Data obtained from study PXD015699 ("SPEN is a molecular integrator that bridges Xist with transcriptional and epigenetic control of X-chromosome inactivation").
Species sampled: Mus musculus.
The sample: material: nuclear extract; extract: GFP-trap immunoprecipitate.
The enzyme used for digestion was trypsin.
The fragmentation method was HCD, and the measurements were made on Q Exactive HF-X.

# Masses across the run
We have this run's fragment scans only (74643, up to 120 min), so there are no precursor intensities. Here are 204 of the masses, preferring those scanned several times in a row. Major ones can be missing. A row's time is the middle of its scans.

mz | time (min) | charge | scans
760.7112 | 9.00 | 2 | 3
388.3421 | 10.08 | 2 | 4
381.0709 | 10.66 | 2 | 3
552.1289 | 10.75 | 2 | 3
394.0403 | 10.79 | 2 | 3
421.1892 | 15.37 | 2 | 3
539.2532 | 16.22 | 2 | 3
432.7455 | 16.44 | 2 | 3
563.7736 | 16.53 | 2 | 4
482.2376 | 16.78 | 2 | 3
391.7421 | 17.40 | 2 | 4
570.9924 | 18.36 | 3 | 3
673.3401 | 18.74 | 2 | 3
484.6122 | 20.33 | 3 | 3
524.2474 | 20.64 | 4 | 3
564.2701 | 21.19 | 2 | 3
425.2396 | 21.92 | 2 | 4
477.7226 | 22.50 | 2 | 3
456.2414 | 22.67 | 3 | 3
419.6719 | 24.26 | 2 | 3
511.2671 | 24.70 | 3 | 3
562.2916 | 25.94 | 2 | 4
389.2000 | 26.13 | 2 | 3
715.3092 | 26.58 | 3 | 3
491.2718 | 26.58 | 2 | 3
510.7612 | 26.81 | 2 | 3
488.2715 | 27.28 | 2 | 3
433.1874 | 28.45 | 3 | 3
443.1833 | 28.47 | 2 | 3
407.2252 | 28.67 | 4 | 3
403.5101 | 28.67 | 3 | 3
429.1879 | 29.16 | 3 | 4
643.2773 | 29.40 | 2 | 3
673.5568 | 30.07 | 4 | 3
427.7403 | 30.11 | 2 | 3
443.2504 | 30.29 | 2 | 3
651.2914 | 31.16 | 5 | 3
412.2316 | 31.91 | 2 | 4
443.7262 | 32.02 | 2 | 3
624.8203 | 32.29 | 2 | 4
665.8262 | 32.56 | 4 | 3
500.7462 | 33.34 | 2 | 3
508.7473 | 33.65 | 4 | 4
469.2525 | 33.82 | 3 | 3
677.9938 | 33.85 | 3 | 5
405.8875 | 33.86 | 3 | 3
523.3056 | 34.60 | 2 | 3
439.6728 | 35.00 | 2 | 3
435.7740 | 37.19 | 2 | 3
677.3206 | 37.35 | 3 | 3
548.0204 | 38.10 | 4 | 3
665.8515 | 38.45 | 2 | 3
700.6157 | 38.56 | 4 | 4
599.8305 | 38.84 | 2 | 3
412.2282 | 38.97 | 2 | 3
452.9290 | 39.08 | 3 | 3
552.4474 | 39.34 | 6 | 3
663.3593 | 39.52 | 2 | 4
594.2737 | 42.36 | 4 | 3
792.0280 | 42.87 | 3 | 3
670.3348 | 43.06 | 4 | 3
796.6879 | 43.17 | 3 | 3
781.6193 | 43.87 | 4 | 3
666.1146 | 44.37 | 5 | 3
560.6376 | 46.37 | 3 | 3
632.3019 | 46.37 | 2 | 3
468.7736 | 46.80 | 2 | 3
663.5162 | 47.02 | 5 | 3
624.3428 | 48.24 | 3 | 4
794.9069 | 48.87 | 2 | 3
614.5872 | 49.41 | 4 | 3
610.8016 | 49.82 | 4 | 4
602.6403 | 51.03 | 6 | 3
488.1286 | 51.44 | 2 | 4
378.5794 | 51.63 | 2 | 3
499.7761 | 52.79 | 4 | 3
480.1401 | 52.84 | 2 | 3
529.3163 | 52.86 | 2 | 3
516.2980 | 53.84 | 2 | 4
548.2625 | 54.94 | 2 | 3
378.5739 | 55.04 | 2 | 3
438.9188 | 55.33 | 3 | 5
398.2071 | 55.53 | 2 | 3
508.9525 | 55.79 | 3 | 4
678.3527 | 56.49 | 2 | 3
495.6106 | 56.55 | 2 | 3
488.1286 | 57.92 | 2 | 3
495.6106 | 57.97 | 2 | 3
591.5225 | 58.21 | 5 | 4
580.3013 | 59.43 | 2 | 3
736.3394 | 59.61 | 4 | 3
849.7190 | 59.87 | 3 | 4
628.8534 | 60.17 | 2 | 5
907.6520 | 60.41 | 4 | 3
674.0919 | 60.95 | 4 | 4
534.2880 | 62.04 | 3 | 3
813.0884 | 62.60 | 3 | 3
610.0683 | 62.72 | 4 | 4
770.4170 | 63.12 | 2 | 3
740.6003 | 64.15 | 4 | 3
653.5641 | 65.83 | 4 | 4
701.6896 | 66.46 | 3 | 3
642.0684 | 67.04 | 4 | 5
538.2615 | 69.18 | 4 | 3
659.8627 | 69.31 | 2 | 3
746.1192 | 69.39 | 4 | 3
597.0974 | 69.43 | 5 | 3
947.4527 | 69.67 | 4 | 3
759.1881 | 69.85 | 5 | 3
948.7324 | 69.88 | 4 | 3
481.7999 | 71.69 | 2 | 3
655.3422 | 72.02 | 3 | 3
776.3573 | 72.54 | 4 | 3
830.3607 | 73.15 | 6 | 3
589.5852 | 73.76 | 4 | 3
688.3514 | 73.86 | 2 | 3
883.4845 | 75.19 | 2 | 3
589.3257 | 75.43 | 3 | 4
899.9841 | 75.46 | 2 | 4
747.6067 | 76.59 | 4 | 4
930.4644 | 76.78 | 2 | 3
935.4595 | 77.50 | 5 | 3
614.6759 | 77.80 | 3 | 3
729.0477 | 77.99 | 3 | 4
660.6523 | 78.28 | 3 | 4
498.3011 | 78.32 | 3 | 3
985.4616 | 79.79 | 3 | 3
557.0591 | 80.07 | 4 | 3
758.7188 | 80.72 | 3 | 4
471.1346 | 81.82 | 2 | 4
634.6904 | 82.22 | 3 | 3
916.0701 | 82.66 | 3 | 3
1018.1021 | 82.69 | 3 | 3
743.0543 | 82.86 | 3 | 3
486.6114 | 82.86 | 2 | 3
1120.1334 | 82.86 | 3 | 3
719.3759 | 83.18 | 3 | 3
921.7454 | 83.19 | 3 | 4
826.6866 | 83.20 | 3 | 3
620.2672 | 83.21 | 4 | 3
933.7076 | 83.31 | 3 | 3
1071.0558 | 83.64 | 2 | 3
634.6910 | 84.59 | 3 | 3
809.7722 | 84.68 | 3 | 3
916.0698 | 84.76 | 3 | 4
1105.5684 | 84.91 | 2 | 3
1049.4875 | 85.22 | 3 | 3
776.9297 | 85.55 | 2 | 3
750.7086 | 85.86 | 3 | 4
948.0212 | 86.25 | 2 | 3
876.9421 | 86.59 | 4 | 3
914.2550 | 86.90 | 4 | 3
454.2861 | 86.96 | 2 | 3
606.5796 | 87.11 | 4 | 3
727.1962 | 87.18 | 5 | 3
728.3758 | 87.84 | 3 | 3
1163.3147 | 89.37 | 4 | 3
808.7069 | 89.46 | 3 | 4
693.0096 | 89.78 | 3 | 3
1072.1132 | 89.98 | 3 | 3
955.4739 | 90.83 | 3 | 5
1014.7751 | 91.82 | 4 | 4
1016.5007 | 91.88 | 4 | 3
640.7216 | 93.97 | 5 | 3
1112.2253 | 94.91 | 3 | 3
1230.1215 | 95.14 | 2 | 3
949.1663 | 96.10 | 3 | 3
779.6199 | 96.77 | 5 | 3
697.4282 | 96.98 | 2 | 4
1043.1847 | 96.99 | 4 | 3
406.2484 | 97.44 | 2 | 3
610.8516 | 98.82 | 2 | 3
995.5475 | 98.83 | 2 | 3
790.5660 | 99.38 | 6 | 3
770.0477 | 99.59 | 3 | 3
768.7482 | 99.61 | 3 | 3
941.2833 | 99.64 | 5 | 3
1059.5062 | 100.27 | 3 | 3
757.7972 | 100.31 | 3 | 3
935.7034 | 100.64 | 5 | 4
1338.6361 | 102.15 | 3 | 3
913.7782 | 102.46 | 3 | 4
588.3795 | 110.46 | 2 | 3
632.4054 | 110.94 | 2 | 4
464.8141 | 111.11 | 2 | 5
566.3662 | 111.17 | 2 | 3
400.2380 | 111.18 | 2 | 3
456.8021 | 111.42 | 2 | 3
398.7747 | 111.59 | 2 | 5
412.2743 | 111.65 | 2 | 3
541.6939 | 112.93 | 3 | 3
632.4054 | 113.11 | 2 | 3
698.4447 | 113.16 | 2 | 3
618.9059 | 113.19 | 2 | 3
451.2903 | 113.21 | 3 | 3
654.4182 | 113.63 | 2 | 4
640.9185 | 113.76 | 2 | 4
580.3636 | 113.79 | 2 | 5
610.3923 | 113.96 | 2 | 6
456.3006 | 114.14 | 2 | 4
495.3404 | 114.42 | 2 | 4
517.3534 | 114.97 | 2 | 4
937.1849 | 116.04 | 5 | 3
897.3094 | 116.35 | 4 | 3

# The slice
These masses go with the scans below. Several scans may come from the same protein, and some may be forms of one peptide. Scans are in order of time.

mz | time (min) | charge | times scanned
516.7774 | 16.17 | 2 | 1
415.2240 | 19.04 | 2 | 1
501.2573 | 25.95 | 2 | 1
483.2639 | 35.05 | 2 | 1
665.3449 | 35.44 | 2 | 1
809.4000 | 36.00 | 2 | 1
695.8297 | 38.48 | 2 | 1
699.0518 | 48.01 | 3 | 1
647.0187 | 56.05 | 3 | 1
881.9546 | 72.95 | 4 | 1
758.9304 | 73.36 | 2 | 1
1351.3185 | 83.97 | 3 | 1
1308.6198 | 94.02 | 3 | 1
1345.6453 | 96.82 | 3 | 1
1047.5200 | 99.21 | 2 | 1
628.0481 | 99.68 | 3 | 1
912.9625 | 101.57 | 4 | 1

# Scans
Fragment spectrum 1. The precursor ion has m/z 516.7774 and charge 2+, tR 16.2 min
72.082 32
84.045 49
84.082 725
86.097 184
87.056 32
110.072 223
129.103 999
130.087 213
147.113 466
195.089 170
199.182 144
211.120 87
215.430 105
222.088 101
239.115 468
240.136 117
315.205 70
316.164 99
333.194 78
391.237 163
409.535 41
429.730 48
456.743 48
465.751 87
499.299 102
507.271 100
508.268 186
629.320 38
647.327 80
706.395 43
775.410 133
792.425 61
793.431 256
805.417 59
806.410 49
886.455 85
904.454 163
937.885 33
Call: KEKDQAWK (secure, 98%)
Source protein: Transcriptional adapter 3 (Tada3, Q8R0L9)
Identified fragments: 84.045 is imm. E-H2O, 84.082 is imm. K-NH3, 129.103 is y1-H2O, 130.087 is y1-NH3, 147.113 is y1, 240.136 is b2-H2O, 316.164 is y2-NH3, 333.194 is y2, 508.268 is precursor-NH3^2, 629.320 is b5, 647.327 is y5, 775.410 is y6, 886.455 is b7, 904.454 is y7

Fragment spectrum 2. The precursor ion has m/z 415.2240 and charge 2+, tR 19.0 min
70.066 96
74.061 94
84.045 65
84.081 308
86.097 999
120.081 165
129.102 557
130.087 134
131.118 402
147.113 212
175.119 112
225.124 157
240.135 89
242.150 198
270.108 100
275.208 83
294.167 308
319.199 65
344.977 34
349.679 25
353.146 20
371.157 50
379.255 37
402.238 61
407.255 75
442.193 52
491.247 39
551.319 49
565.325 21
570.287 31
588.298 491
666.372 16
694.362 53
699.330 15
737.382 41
Call: LQPGDTAK (probable, 85%); alternatively another sequence or form (outside chance, 15%)
Source protein: Pre-mRNA-processing factor 6 (Prpf6, Q91YR7)
Identified fragments: 70.066 is imm. P, 74.061 is imm. T, 84.045 is imm. Q-NH3, 84.081 is imm. K-NH3, 86.097 is imm. L/I, 129.102 is y1-H2O, 130.087 is y1-NH3, 147.113 is y1, 225.124 is b2-NH3, 242.150 is b2, 270.108 is int PGD, 319.199 is y3, 349.679 is y7-H2O^2, 371.157 is int PGDT, 442.193 is int PGDTA, 491.247 is y5, 570.287 is y6-H2O, 588.298 is y6, 699.330 is y7-NH3
Looks chimeric with: RHLTGEFEKK, 3+, precursor 415.56. Ions: 275.208 is y2, 294.167 is b2, 407.255 is b3, 551.319 is y4, 565.325 is b5, 694.362 is b6, 737.382 is y6

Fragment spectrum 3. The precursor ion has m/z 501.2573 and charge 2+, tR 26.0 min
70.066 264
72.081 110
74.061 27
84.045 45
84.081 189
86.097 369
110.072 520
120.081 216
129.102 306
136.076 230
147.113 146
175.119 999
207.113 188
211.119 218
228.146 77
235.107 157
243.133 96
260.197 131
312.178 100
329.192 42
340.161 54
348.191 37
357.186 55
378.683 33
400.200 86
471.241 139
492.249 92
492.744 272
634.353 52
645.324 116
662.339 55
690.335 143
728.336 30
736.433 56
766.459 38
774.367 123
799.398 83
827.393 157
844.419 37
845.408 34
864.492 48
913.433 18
Call: AREWFHR (probable, 95%)
Source protein: Pre-mRNA-processing factor 6 (Prpf6, Q91YR7)
Identified fragments: 84.045 is imm. E-H2O, 110.072 is imm. H, 120.081 is imm. F, 175.119 is y1, 211.119 is b2-NH3, 228.146 is b2, 312.178 is y2, 329.192 is a3, 340.161 is b3-NH3, 357.186 is b3, 378.683 is y5-H2O^2, 492.249 is precursor-H2O^2, 492.744 is precursor-NH3^2, 645.324 is y4, 662.339 is a5, 690.335 is b5, 774.367 is y5, 799.398 is a6, 827.393 is b6, 913.433 is y6-NH3

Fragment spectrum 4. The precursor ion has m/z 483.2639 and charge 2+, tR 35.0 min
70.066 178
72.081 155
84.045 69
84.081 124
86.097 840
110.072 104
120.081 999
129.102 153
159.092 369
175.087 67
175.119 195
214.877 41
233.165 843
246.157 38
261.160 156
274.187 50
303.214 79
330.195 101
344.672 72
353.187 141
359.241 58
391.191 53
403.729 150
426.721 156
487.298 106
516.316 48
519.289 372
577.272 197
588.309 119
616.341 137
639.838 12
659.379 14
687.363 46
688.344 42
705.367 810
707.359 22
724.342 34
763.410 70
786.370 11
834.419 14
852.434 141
Call: LFWSERK (probable, 95%)
Source protein: Pre-mRNA-processing factor 6 (Prpf6, Q91YR7)
Identified fragments: 84.045 is imm. E-H2O, 84.081 is imm. K-NH3, 86.097 is imm. L/I, 120.081 is imm. F, 129.102 is y1-H2O, 159.092 is imm. W, 233.165 is a2, 261.160 is b2, 303.214 is y2, 344.672 is y5-NH3^2, 353.187 is y5^2, 426.721 is y6^2, 519.289 is y4, 687.363 is y5-H2O, 688.344 is y5-NH3, 705.367 is y5, 834.419 is y6-H2O, 852.434 is y6
Looks chimeric with: TRSKDVFEQLAR, 3+, precursor 483.93. Ions: 175.119 is y1, 246.157 is y2, 359.241 is y3, 487.298 is y4, 588.309 is b5, 616.341 is y5, 763.410 is y6

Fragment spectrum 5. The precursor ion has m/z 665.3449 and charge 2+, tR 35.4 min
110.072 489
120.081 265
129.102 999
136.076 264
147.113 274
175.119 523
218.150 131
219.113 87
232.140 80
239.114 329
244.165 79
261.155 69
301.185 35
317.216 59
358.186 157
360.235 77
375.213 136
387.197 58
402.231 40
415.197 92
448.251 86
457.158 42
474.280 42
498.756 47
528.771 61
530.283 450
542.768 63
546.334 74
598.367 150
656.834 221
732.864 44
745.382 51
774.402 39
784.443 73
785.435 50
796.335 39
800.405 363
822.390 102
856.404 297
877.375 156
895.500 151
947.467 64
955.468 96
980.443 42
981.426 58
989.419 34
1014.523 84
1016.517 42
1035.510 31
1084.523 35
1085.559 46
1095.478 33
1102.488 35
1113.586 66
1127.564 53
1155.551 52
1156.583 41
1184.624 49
Call: AFRVPNDFHAR (secure, 99%)
Source protein: tRNA pseudouridine synthase-like 1 (Pusl1, A2ADA5)
Identified fragments: 110.072 is imm. H, 120.081 is imm. F, 175.119 is y1, 219.113 is b2, 358.186 is b3-NH3, 375.213 is b3, 474.280 is b4, 530.283 is y4, 542.768 is b9^2, 656.834 is precursor-NH3^2, 800.405 is b7, 856.404 is y7, 947.467 is b8, 955.468 is y8, 1084.523 is b9, 1127.564 is a10, 1155.551 is b10

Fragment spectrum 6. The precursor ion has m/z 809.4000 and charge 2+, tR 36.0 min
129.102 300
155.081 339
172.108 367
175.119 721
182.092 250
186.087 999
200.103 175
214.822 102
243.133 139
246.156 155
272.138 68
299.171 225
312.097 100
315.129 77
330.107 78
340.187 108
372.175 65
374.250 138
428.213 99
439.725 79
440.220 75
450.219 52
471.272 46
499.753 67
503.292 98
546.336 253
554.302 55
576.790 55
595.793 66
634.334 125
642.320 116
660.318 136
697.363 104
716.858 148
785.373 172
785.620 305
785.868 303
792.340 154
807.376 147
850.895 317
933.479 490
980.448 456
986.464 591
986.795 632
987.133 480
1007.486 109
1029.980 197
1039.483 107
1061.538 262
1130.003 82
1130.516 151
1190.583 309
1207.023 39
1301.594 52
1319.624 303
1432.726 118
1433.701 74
Call: GQIEEQGELMEKAR (secure, 99%)
Source protein: Pre-mRNA-processing factor 6 (Prpf6, Q91YR7)
Identified fragments: 175.119 is y1, 186.087 is b2, 246.156 is y2, 299.171 is b3, 315.129 is int EQG, 372.175 is int IEE, 374.250 is y3, 428.213 is b4, 503.292 is y4, 595.793 is y10^2, 634.334 is y5, 660.318 is y11^2, 716.858 is y12^2, 933.479 is y8, 1061.538 is y9, 1190.583 is y10, 1319.624 is y11

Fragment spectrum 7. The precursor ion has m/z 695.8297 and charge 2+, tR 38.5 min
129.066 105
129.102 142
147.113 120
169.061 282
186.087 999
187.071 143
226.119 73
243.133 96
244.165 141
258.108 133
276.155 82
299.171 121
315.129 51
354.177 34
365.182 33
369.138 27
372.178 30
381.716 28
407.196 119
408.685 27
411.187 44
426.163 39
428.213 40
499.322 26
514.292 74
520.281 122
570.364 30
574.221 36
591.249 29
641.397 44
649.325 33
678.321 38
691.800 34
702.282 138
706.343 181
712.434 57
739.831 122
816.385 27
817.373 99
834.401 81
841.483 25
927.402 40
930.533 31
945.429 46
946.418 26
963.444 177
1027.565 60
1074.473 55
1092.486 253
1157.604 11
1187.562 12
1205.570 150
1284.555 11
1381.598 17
Compared with scan 6, the neutral mass is about 227.14 Da lighter. Recurring here: that scan's b2, b3 and b4. Moved by the same mass: that scan's y3 to 147.113 (y1 here), y4 to 276.155 (y2 here), y5 to 407.196 (y3 here), y8 to 706.343 (y6 here), y9 to 834.401 (y7 here).
Call: GQIEEQGELMEK (secure, 99%)
Source protein: Pre-mRNA-processing factor 6 (Prpf6, Q91YR7)
Identified fragments: 129.102 is y1-H2O, 147.113 is y1, 169.061 is b2-NH3, 186.087 is b2, 187.071 is int GE, 243.133 is int IE, 258.108 is int EQ, 276.155 is y2, 299.171 is b3, 315.129 is int EQG, 372.178 is int IEE, 407.196 is y3, 411.187 is b4-NH3, 428.213 is b4, 520.281 is y4, 649.325 is y5, 706.343 is y6, 816.385 is y7-H2O, 817.373 is y7-NH3, 834.401 is y7, 945.429 is y8-H2O, 946.418 is y8-NH3, 963.444 is y8, 1074.473 is y9-H2O, 1092.486 is y9, 1187.562 is y10-H2O, 1205.570 is y10

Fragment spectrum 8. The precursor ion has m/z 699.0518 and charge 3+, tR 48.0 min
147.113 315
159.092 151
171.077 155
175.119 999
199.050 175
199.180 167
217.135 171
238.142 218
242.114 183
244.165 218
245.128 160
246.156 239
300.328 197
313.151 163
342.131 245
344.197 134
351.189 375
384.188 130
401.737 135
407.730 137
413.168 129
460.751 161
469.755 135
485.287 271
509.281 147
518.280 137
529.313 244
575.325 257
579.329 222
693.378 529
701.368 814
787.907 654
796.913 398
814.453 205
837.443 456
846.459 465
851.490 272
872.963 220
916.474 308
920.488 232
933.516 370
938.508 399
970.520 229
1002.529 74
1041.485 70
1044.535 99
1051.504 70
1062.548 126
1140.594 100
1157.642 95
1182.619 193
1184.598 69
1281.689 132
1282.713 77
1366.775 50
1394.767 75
Call: RVSVSPGPASPFVLPEGSRR (secure, 99%)
Source protein: tRNA pseudouridine synthase-like 1 (Pusl1, A2ADA5)
Identified fragments: 175.119 is y1, 217.135 is int PF-CO, 238.142 is y4^2, 242.114 is int SPG, 245.128 is int PF, 313.151 is int GPAS, 344.197 is int PFV, 351.189 is y6^2, 407.730 is y7^2, 460.751 is b10-H2O^2, 469.755 is b10^2, 509.281 is b11-H2O^2, 518.280 is b11^2, 529.313 is b5, 579.329 is y10^2, 693.378 is precursor-NH3^3, 701.368 is y6, 814.453 is y7, 851.490 is b9, 920.488 is y18^2, 938.508 is b10, 1140.594 is y10-NH3, 1157.642 is y10, 1182.619 is b12, 1281.689 is b13, 1366.775 is a14, 1394.767 is b14

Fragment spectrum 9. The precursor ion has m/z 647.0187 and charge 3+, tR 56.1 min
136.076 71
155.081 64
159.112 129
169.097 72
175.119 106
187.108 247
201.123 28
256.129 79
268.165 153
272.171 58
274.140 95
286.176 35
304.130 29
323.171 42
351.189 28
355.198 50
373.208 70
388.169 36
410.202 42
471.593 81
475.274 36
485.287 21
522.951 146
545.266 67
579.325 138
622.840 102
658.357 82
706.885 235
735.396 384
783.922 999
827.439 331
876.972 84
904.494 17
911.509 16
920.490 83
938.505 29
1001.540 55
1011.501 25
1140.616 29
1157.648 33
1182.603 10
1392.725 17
Relative to scan 8, the neutral mass is about 156.10 Da lighter. Shared peaks include scan 8's y1, y6^2, y10, y10^2 and y18^2. Moved by the same mass: scan 8's b5 to 373.208 (b4 here).
Call: VSVSPGPASPFVLPEGSRR (secure, 99%)
Source protein: tRNA pseudouridine synthase-like 1 (Pusl1, A2ADA5)
Identified fragments: 155.081 is int PG, 159.112 is a2, 169.097 is b2-H2O, 175.119 is y1, 187.108 is b2, 256.129 is int PAS, 268.165 is b3-H2O, 274.140 is int SVS, 286.176 is b3, 323.171 is int PGPA, 351.189 is y6^2, 355.198 is b4-H2O, 373.208 is b4, 410.202 is int PGPAS, 475.274 is y4, 579.325 is y10^2, 622.840 is y11^2, 658.357 is y12^2, 706.885 is y13^2, 735.396 is y14^2, 783.922 is y15^2, 827.439 is y16^2, 876.972 is y17^2, 920.490 is y18^2, 1140.616 is y10-NH3, 1157.648 is y10

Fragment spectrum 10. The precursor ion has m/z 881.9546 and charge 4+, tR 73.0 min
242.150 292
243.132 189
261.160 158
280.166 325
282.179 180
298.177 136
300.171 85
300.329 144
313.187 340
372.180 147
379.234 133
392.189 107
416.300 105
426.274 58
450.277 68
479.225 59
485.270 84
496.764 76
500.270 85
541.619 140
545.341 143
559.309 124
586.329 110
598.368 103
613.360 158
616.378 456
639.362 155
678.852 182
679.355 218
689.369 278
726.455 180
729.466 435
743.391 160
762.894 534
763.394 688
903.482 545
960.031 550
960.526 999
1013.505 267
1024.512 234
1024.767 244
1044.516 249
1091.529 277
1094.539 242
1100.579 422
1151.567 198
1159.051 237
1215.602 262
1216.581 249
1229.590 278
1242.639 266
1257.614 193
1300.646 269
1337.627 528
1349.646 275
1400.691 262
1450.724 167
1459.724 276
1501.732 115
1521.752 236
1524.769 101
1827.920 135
Call: IKEELIAQGLLESEDRPAEDSEDEVLAELRK (probable, 90%)
Source protein: Transcriptional adapter 3 (Tada3, Q8R0L9)
Identified fragments: 298.177 is b5-H2O^2, 416.300 is y3, 500.270 is b4, 545.341 is y4, 598.368 is y5-H2O, 613.360 is b5, 616.378 is y5, 726.455 is b6, 729.466 is y6, 1094.539 is y19^2, 1159.051 is y20^2, 1215.602 is y21^2, 1300.646 is y23^2

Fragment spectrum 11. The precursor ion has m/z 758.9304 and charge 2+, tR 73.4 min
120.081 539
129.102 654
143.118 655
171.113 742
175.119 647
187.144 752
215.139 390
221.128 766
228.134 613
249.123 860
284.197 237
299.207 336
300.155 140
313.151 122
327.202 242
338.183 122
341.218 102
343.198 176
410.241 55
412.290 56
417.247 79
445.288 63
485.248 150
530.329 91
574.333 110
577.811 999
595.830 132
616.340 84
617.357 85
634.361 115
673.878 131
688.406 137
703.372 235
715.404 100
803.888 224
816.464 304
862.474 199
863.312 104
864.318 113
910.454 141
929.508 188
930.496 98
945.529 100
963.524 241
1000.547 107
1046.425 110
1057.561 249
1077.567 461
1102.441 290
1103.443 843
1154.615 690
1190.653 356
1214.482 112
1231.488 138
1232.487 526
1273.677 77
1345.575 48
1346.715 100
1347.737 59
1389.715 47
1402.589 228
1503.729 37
Call: AVGVLNFLEEAAKR (secure, 99%)
Source protein: tRNA pseudouridine synthase-like 1 (Pusl1, A2ADA5)
Identified fragments: 120.081 is imm. F, 143.118 is a2, 171.113 is b2, 175.119 is y1, 228.134 is b3, 299.207 is a4, 327.202 is b4, 445.288 is y4, 574.333 is y5, 595.830 is y10^2, 673.878 is y12^2, 703.372 is y6, 816.464 is y7, 963.524 is y8, 1077.567 is y9, 1190.653 is y10
Looks chimeric with: TFLPGAGNEVLELR, 2+, precursor 758.41. Ions: 249.123 is b2, 417.247 is y3, 530.329 is y4, 929.508 is y8, 1000.547 is y9, 1057.561 is y10, 1154.615 is y11

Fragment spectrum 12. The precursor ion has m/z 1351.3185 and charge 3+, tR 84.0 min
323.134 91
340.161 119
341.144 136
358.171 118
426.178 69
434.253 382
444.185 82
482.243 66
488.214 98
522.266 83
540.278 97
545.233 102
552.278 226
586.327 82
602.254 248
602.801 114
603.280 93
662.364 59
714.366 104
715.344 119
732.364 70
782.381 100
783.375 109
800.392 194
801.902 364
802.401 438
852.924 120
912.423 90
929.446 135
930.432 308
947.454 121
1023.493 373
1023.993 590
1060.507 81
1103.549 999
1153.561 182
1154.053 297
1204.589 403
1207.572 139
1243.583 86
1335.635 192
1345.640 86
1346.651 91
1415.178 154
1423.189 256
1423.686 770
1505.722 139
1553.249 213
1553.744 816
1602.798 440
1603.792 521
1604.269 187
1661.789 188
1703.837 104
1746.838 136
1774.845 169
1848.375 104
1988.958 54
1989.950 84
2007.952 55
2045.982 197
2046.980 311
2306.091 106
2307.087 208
Call: QTQFGGLNTPYPGGLNTPYPGGMTPGLMTPGTGELDMRK (probable, 90%)
Source protein: Pre-mRNA-processing factor 6 (Prpf6, Q91YR7)
Identified fragments: 340.161 is b3-H2O, 341.144 is b3-NH3, 358.171 is b3, 434.253 is y3, 488.214 is b4-NH3, 540.278 is int PGGLNT, 545.233 is b5-NH3, 552.278 is y10^2, 602.254 is b6-NH3, 602.801 is y11^2, 662.364 is y5, 715.344 is b7-NH3, 732.364 is b7, 801.902 is y15^2, 802.401 is y15^2 iso1, 929.446 is b9-H2O, 930.432 is b9-NH3, 947.454 is b9, 1023.493 is y20^2, 1023.993 is y20^2 iso1, 1103.549 is y10, 1153.561 is y22^2, 1154.053 is y22^2 iso1, 1204.589 is y11, 1207.572 is b11, 1335.635 is y12, 1345.640 is precursor-NH3^3, 1423.189 is y28^2, 1423.686 is y28^2 iso1, 1553.249 is y30^2, 1602.798 is y15, 1603.792 is y15 iso1, 1703.837 is y16, 1746.838 is b17, 1988.958 is b19-H2O, 1989.950 is b19-NH3, 2045.982 is y20, 2046.980 is y20 iso1, 2306.091 is y22, 2307.087 is y22 iso1

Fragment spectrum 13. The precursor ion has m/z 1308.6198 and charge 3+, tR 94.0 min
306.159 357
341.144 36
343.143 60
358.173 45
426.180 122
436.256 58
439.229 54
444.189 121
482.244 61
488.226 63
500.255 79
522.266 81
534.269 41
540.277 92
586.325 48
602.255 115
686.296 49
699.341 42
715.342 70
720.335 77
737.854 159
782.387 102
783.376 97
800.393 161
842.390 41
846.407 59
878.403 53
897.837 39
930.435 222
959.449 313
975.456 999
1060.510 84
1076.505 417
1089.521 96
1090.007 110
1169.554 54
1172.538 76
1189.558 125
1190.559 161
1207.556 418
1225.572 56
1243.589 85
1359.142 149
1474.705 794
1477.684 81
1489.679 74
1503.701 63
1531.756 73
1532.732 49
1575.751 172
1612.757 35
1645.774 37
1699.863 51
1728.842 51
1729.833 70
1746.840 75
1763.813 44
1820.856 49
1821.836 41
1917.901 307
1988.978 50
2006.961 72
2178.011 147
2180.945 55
Against scan 12, this peptide measures about 128.10 Da lighter. Shared peaks include that scan's b3 and b17. Shifted by that mass, divided by the ion's charge: scan 12's y3 to 306.159 (y2 here), y5 to 534.269 (y4 here), y10 to 975.456 (y9 here), y10^2 to 488.226 (y9^2 here), y11 to 1076.505 (y10 here).
Call: QTQFGGLNTPYPGGLNTPYPGGMTPGLMTPGTGELDMR (probable, 90%)
Source protein: Pre-mRNA-processing factor 6 (Prpf6, Q91YR7)
Identified fragments: 306.159 is y2, 341.144 is b3-NH3, 343.143 is int PGGM, 358.173 is b3, 439.229 is int PGGLN, 444.189 is int PGGMT, 488.226 is y9^2, 500.255 is int PGLMT, 534.269 is y4, 540.277 is int PGGLNT, 602.255 is b6-NH3, 715.342 is b7-NH3, 720.335 is y6, 737.854 is y14^2, 846.407 is b8, 878.403 is y8, 930.435 is b9-NH3, 959.449 is y19^2, 975.456 is y9, 1076.505 is y10, 1189.558 is b11-H2O, 1190.559 is b11-NH3, 1359.142 is y27^2, 1474.705 is y14, 1531.756 is b15, 1575.751 is y15, 1728.842 is b17-H2O, 1729.833 is b17-NH3, 1746.840 is b17, 1763.813 is y17, 1917.901 is y19, 2006.961 is b19, 2178.011 is y21

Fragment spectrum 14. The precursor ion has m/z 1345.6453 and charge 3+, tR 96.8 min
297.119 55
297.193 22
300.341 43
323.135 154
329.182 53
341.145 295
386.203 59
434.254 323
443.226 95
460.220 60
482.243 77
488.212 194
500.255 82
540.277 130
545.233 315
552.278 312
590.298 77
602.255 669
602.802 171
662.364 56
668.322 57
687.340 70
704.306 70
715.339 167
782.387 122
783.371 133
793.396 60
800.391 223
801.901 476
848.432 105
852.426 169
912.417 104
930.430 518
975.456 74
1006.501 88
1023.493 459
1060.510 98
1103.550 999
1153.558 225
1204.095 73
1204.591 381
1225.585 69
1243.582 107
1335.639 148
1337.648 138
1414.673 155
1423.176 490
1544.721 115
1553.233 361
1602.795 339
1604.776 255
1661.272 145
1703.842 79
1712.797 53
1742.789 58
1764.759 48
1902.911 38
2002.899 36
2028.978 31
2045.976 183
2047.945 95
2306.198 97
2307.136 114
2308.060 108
Against scan 12, the neutral mass is about 17.02 Da lighter. Shared peaks include scan 12's y15, y15^2, y16, y20, y20^2, y22^2, y28^2 and y30^2. Shifted by that mass: that scan's b3 to 341.145, b7 to 715.339, b9 to 930.430.
Call: [-17.0265]-QTQFGGLNTPYPGGLNTPYPGGMTPGLMTPGTGELDMRK (secure, 99%)
Source protein: Pre-mRNA-processing factor 6 (Prpf6, Q91YR7)
Identified fragments: 323.135 is b3-H2O, 329.182 is int LNT, 341.145 is b3, 386.203 is int GLNT, 434.254 is y3, 460.220 is a4, 488.212 is b4, 500.255 is int PGLMT, 540.277 is int PGGLNT, 545.233 is b5, 552.278 is y10^2, 602.255 is b6, 602.802 is y11^2, 662.364 is y5, 668.322 is y12^2, 687.340 is a7, 715.339 is b7, 801.901 is y15^2, 848.432 is y7, 852.426 is y16^2, 912.417 is b9-H2O, 930.430 is b9, 1006.501 is y9, 1023.493 is y20^2, 1103.550 is y10, 1153.558 is y22^2, 1204.591 is y11, 1335.639 is y12, 1414.673 is y28-NH3^2, 1423.176 is y28^2, 1544.721 is y30-NH3^2, 1553.233 is y30^2, 1602.795 is y15, 1703.842 is y16, 1712.797 is b17-NH3, 1902.911 is y37-H2O^2, 2045.976 is y20

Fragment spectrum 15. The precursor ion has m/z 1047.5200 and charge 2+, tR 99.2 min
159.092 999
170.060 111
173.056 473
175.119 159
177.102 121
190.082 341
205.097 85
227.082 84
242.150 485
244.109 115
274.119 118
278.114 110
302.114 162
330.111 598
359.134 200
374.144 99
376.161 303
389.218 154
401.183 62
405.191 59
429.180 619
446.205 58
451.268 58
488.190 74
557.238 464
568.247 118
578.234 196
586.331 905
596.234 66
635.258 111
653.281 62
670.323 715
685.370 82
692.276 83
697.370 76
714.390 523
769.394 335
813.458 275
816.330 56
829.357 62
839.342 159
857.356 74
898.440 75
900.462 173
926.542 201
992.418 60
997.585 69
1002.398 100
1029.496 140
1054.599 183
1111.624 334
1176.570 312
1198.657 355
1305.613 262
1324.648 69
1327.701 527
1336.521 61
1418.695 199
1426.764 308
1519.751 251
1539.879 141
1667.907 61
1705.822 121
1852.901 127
Call: LQFWTLEFESQSFLYR (secure, 99%)
Source protein: tRNA pseudouridine synthase-like 1 (Pusl1, A2ADA5)
Identified fragments: 159.092 is imm. W, 175.119 is y1, 242.150 is b2, 389.218 is b3, 451.268 is y3, 685.370 is y5, 900.462 is y7, 1029.496 is y8, 1176.570 is y9, 1305.613 is y10, 1418.695 is y11, 1519.751 is y12, 1705.822 is y13, 1852.901 is y14

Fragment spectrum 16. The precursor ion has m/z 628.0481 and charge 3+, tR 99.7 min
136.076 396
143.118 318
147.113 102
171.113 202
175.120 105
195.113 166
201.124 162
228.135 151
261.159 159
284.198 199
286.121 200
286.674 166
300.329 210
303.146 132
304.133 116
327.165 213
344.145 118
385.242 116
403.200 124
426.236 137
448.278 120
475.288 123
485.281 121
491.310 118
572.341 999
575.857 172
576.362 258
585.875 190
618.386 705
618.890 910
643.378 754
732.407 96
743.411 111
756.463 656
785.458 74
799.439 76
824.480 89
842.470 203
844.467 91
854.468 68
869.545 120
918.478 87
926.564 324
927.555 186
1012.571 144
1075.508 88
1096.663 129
Call: MTAVLVAVGLGILAPTQVK isolated at M+1 (secure, 99%)
Source protein: tRNA pseudouridine synthase-like 1 (Pusl1, A2ADA5)
Identified fragments: 143.118 is int AV-CO, 147.113 is y1, 171.113 is int AV, 228.135 is int QV, 284.198 is int AVL, 286.121 is b3-H2O, 286.674 is y5^2, 304.133 is b3, 327.165 is int PTQ, 385.242 is int TAVL, 403.200 is b4, 426.236 is int PTQV, 475.288 is y4, 572.341 is y5, 643.378 is y6, 756.463 is y7, 785.458 is b8, 869.545 is y8, 926.564 is y9, 1096.663 is y11

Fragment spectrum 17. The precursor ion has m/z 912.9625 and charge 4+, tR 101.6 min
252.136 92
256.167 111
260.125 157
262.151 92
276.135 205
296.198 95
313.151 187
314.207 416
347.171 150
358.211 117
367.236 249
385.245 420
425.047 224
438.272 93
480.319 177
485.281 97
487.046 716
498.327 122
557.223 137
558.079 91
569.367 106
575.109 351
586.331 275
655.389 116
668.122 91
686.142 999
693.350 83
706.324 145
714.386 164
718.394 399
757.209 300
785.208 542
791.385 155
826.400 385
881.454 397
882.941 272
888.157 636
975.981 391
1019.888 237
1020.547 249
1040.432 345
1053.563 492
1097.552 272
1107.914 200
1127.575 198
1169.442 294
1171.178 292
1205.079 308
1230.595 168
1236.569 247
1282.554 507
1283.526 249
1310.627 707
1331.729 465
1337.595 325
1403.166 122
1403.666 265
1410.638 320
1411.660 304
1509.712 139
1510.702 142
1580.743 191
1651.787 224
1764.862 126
Call: SILALAFQANPNSEEIWLAAVKLESENNEYER (probable, 90%)
Source protein: Pre-mRNA-processing factor 6 (Prpf6, Q91YR7)
Identified fragments: 256.167 is int ALA, 296.198 is b3-H2O, 314.207 is b3, 347.171 is int AFQ, 367.236 is b4-H2O, 385.245 is b4, 480.319 is b5-H2O, 498.327 is b5, 557.223 is int PNSEE, 569.367 is b6, 826.400 is y14^2, 882.941 is y15^2, 975.981 is y16^2, 1040.432 is y8, 1205.079 is y20^2, 1282.554 is y10, 1310.627 is y22^2, 1403.166 is y24^2, 1403.666 is y24^2 iso1, 1410.638 is y11, 1509.712 is y12, 1580.743 is y13, 1651.787 is y14, 1764.862 is y15

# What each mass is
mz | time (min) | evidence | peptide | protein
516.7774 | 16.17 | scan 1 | KEKDQAWK | Tada3
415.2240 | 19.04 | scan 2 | LQPGDTAK | Prpf6
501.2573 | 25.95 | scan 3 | AREWFHR | Prpf6
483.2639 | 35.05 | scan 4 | LFWSERK | Prpf6
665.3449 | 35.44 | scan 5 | AFRVPNDFHAR | Pusl1
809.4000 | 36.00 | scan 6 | GQIEEQGELMEKAR | Prpf6
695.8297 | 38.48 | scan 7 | GQIEEQGELMEK | Prpf6
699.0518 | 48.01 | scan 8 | RVSVSPGPASPFVLPEGSRR | Pusl1
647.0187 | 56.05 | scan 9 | VSVSPGPASPFVLPEGSRR | Pusl1
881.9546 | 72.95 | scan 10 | IKEELIAQGLLESEDRPAEDSEDEVLAELRK | Tada3
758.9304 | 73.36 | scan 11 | AVGVLNFLEEAAKR | Pusl1
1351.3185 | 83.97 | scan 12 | QTQFGGLNTPYPGGLNTPYPGGMTPGLMTPGTGELDMRK | Prpf6
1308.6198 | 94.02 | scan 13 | QTQFGGLNTPYPGGLNTPYPGGMTPGLMTPGTGELDMR | Prpf6
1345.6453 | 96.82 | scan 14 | [-17.0265]-QTQFGGLNTPYPGGLNTPYPGGMTPGLMTPGTGELDMRK | Prpf6
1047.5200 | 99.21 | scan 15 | LQFWTLEFESQSFLYR | Pusl1
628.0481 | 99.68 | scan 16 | MTAVLVAVGLGILAPTQVK isolated at M+1 | Pusl1
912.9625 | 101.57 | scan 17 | SILALAFQANPNSEEIWLAAVKLESENNEYER | Prpf6

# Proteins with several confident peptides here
- Scans 1 and 10: 2 peptides of Transcriptional adapter 3 (Tada3, Q8R0L9). These scans cover residues 318-348 and 411-418 of its 432 residues.
- Scans 2, 3, 4, 6, 7, 12, 13, 14 and 17: 8 peptides of Pre-mRNA-processing factor 6 (Prpf6, Q91YR7). These scans cover residues 204-242, 352-359, 629-660, 716-729, 850-856 and 860-866 of its 941 residues.
- Scans 5, 8, 9, 11, 15 and 16: 6 peptides of tRNA pseudouridine synthase-like 1 (Pusl1, A2ADA5). These scans cover residues 37-50, 112-122, 197-232 and 237-255 of its 291 residues.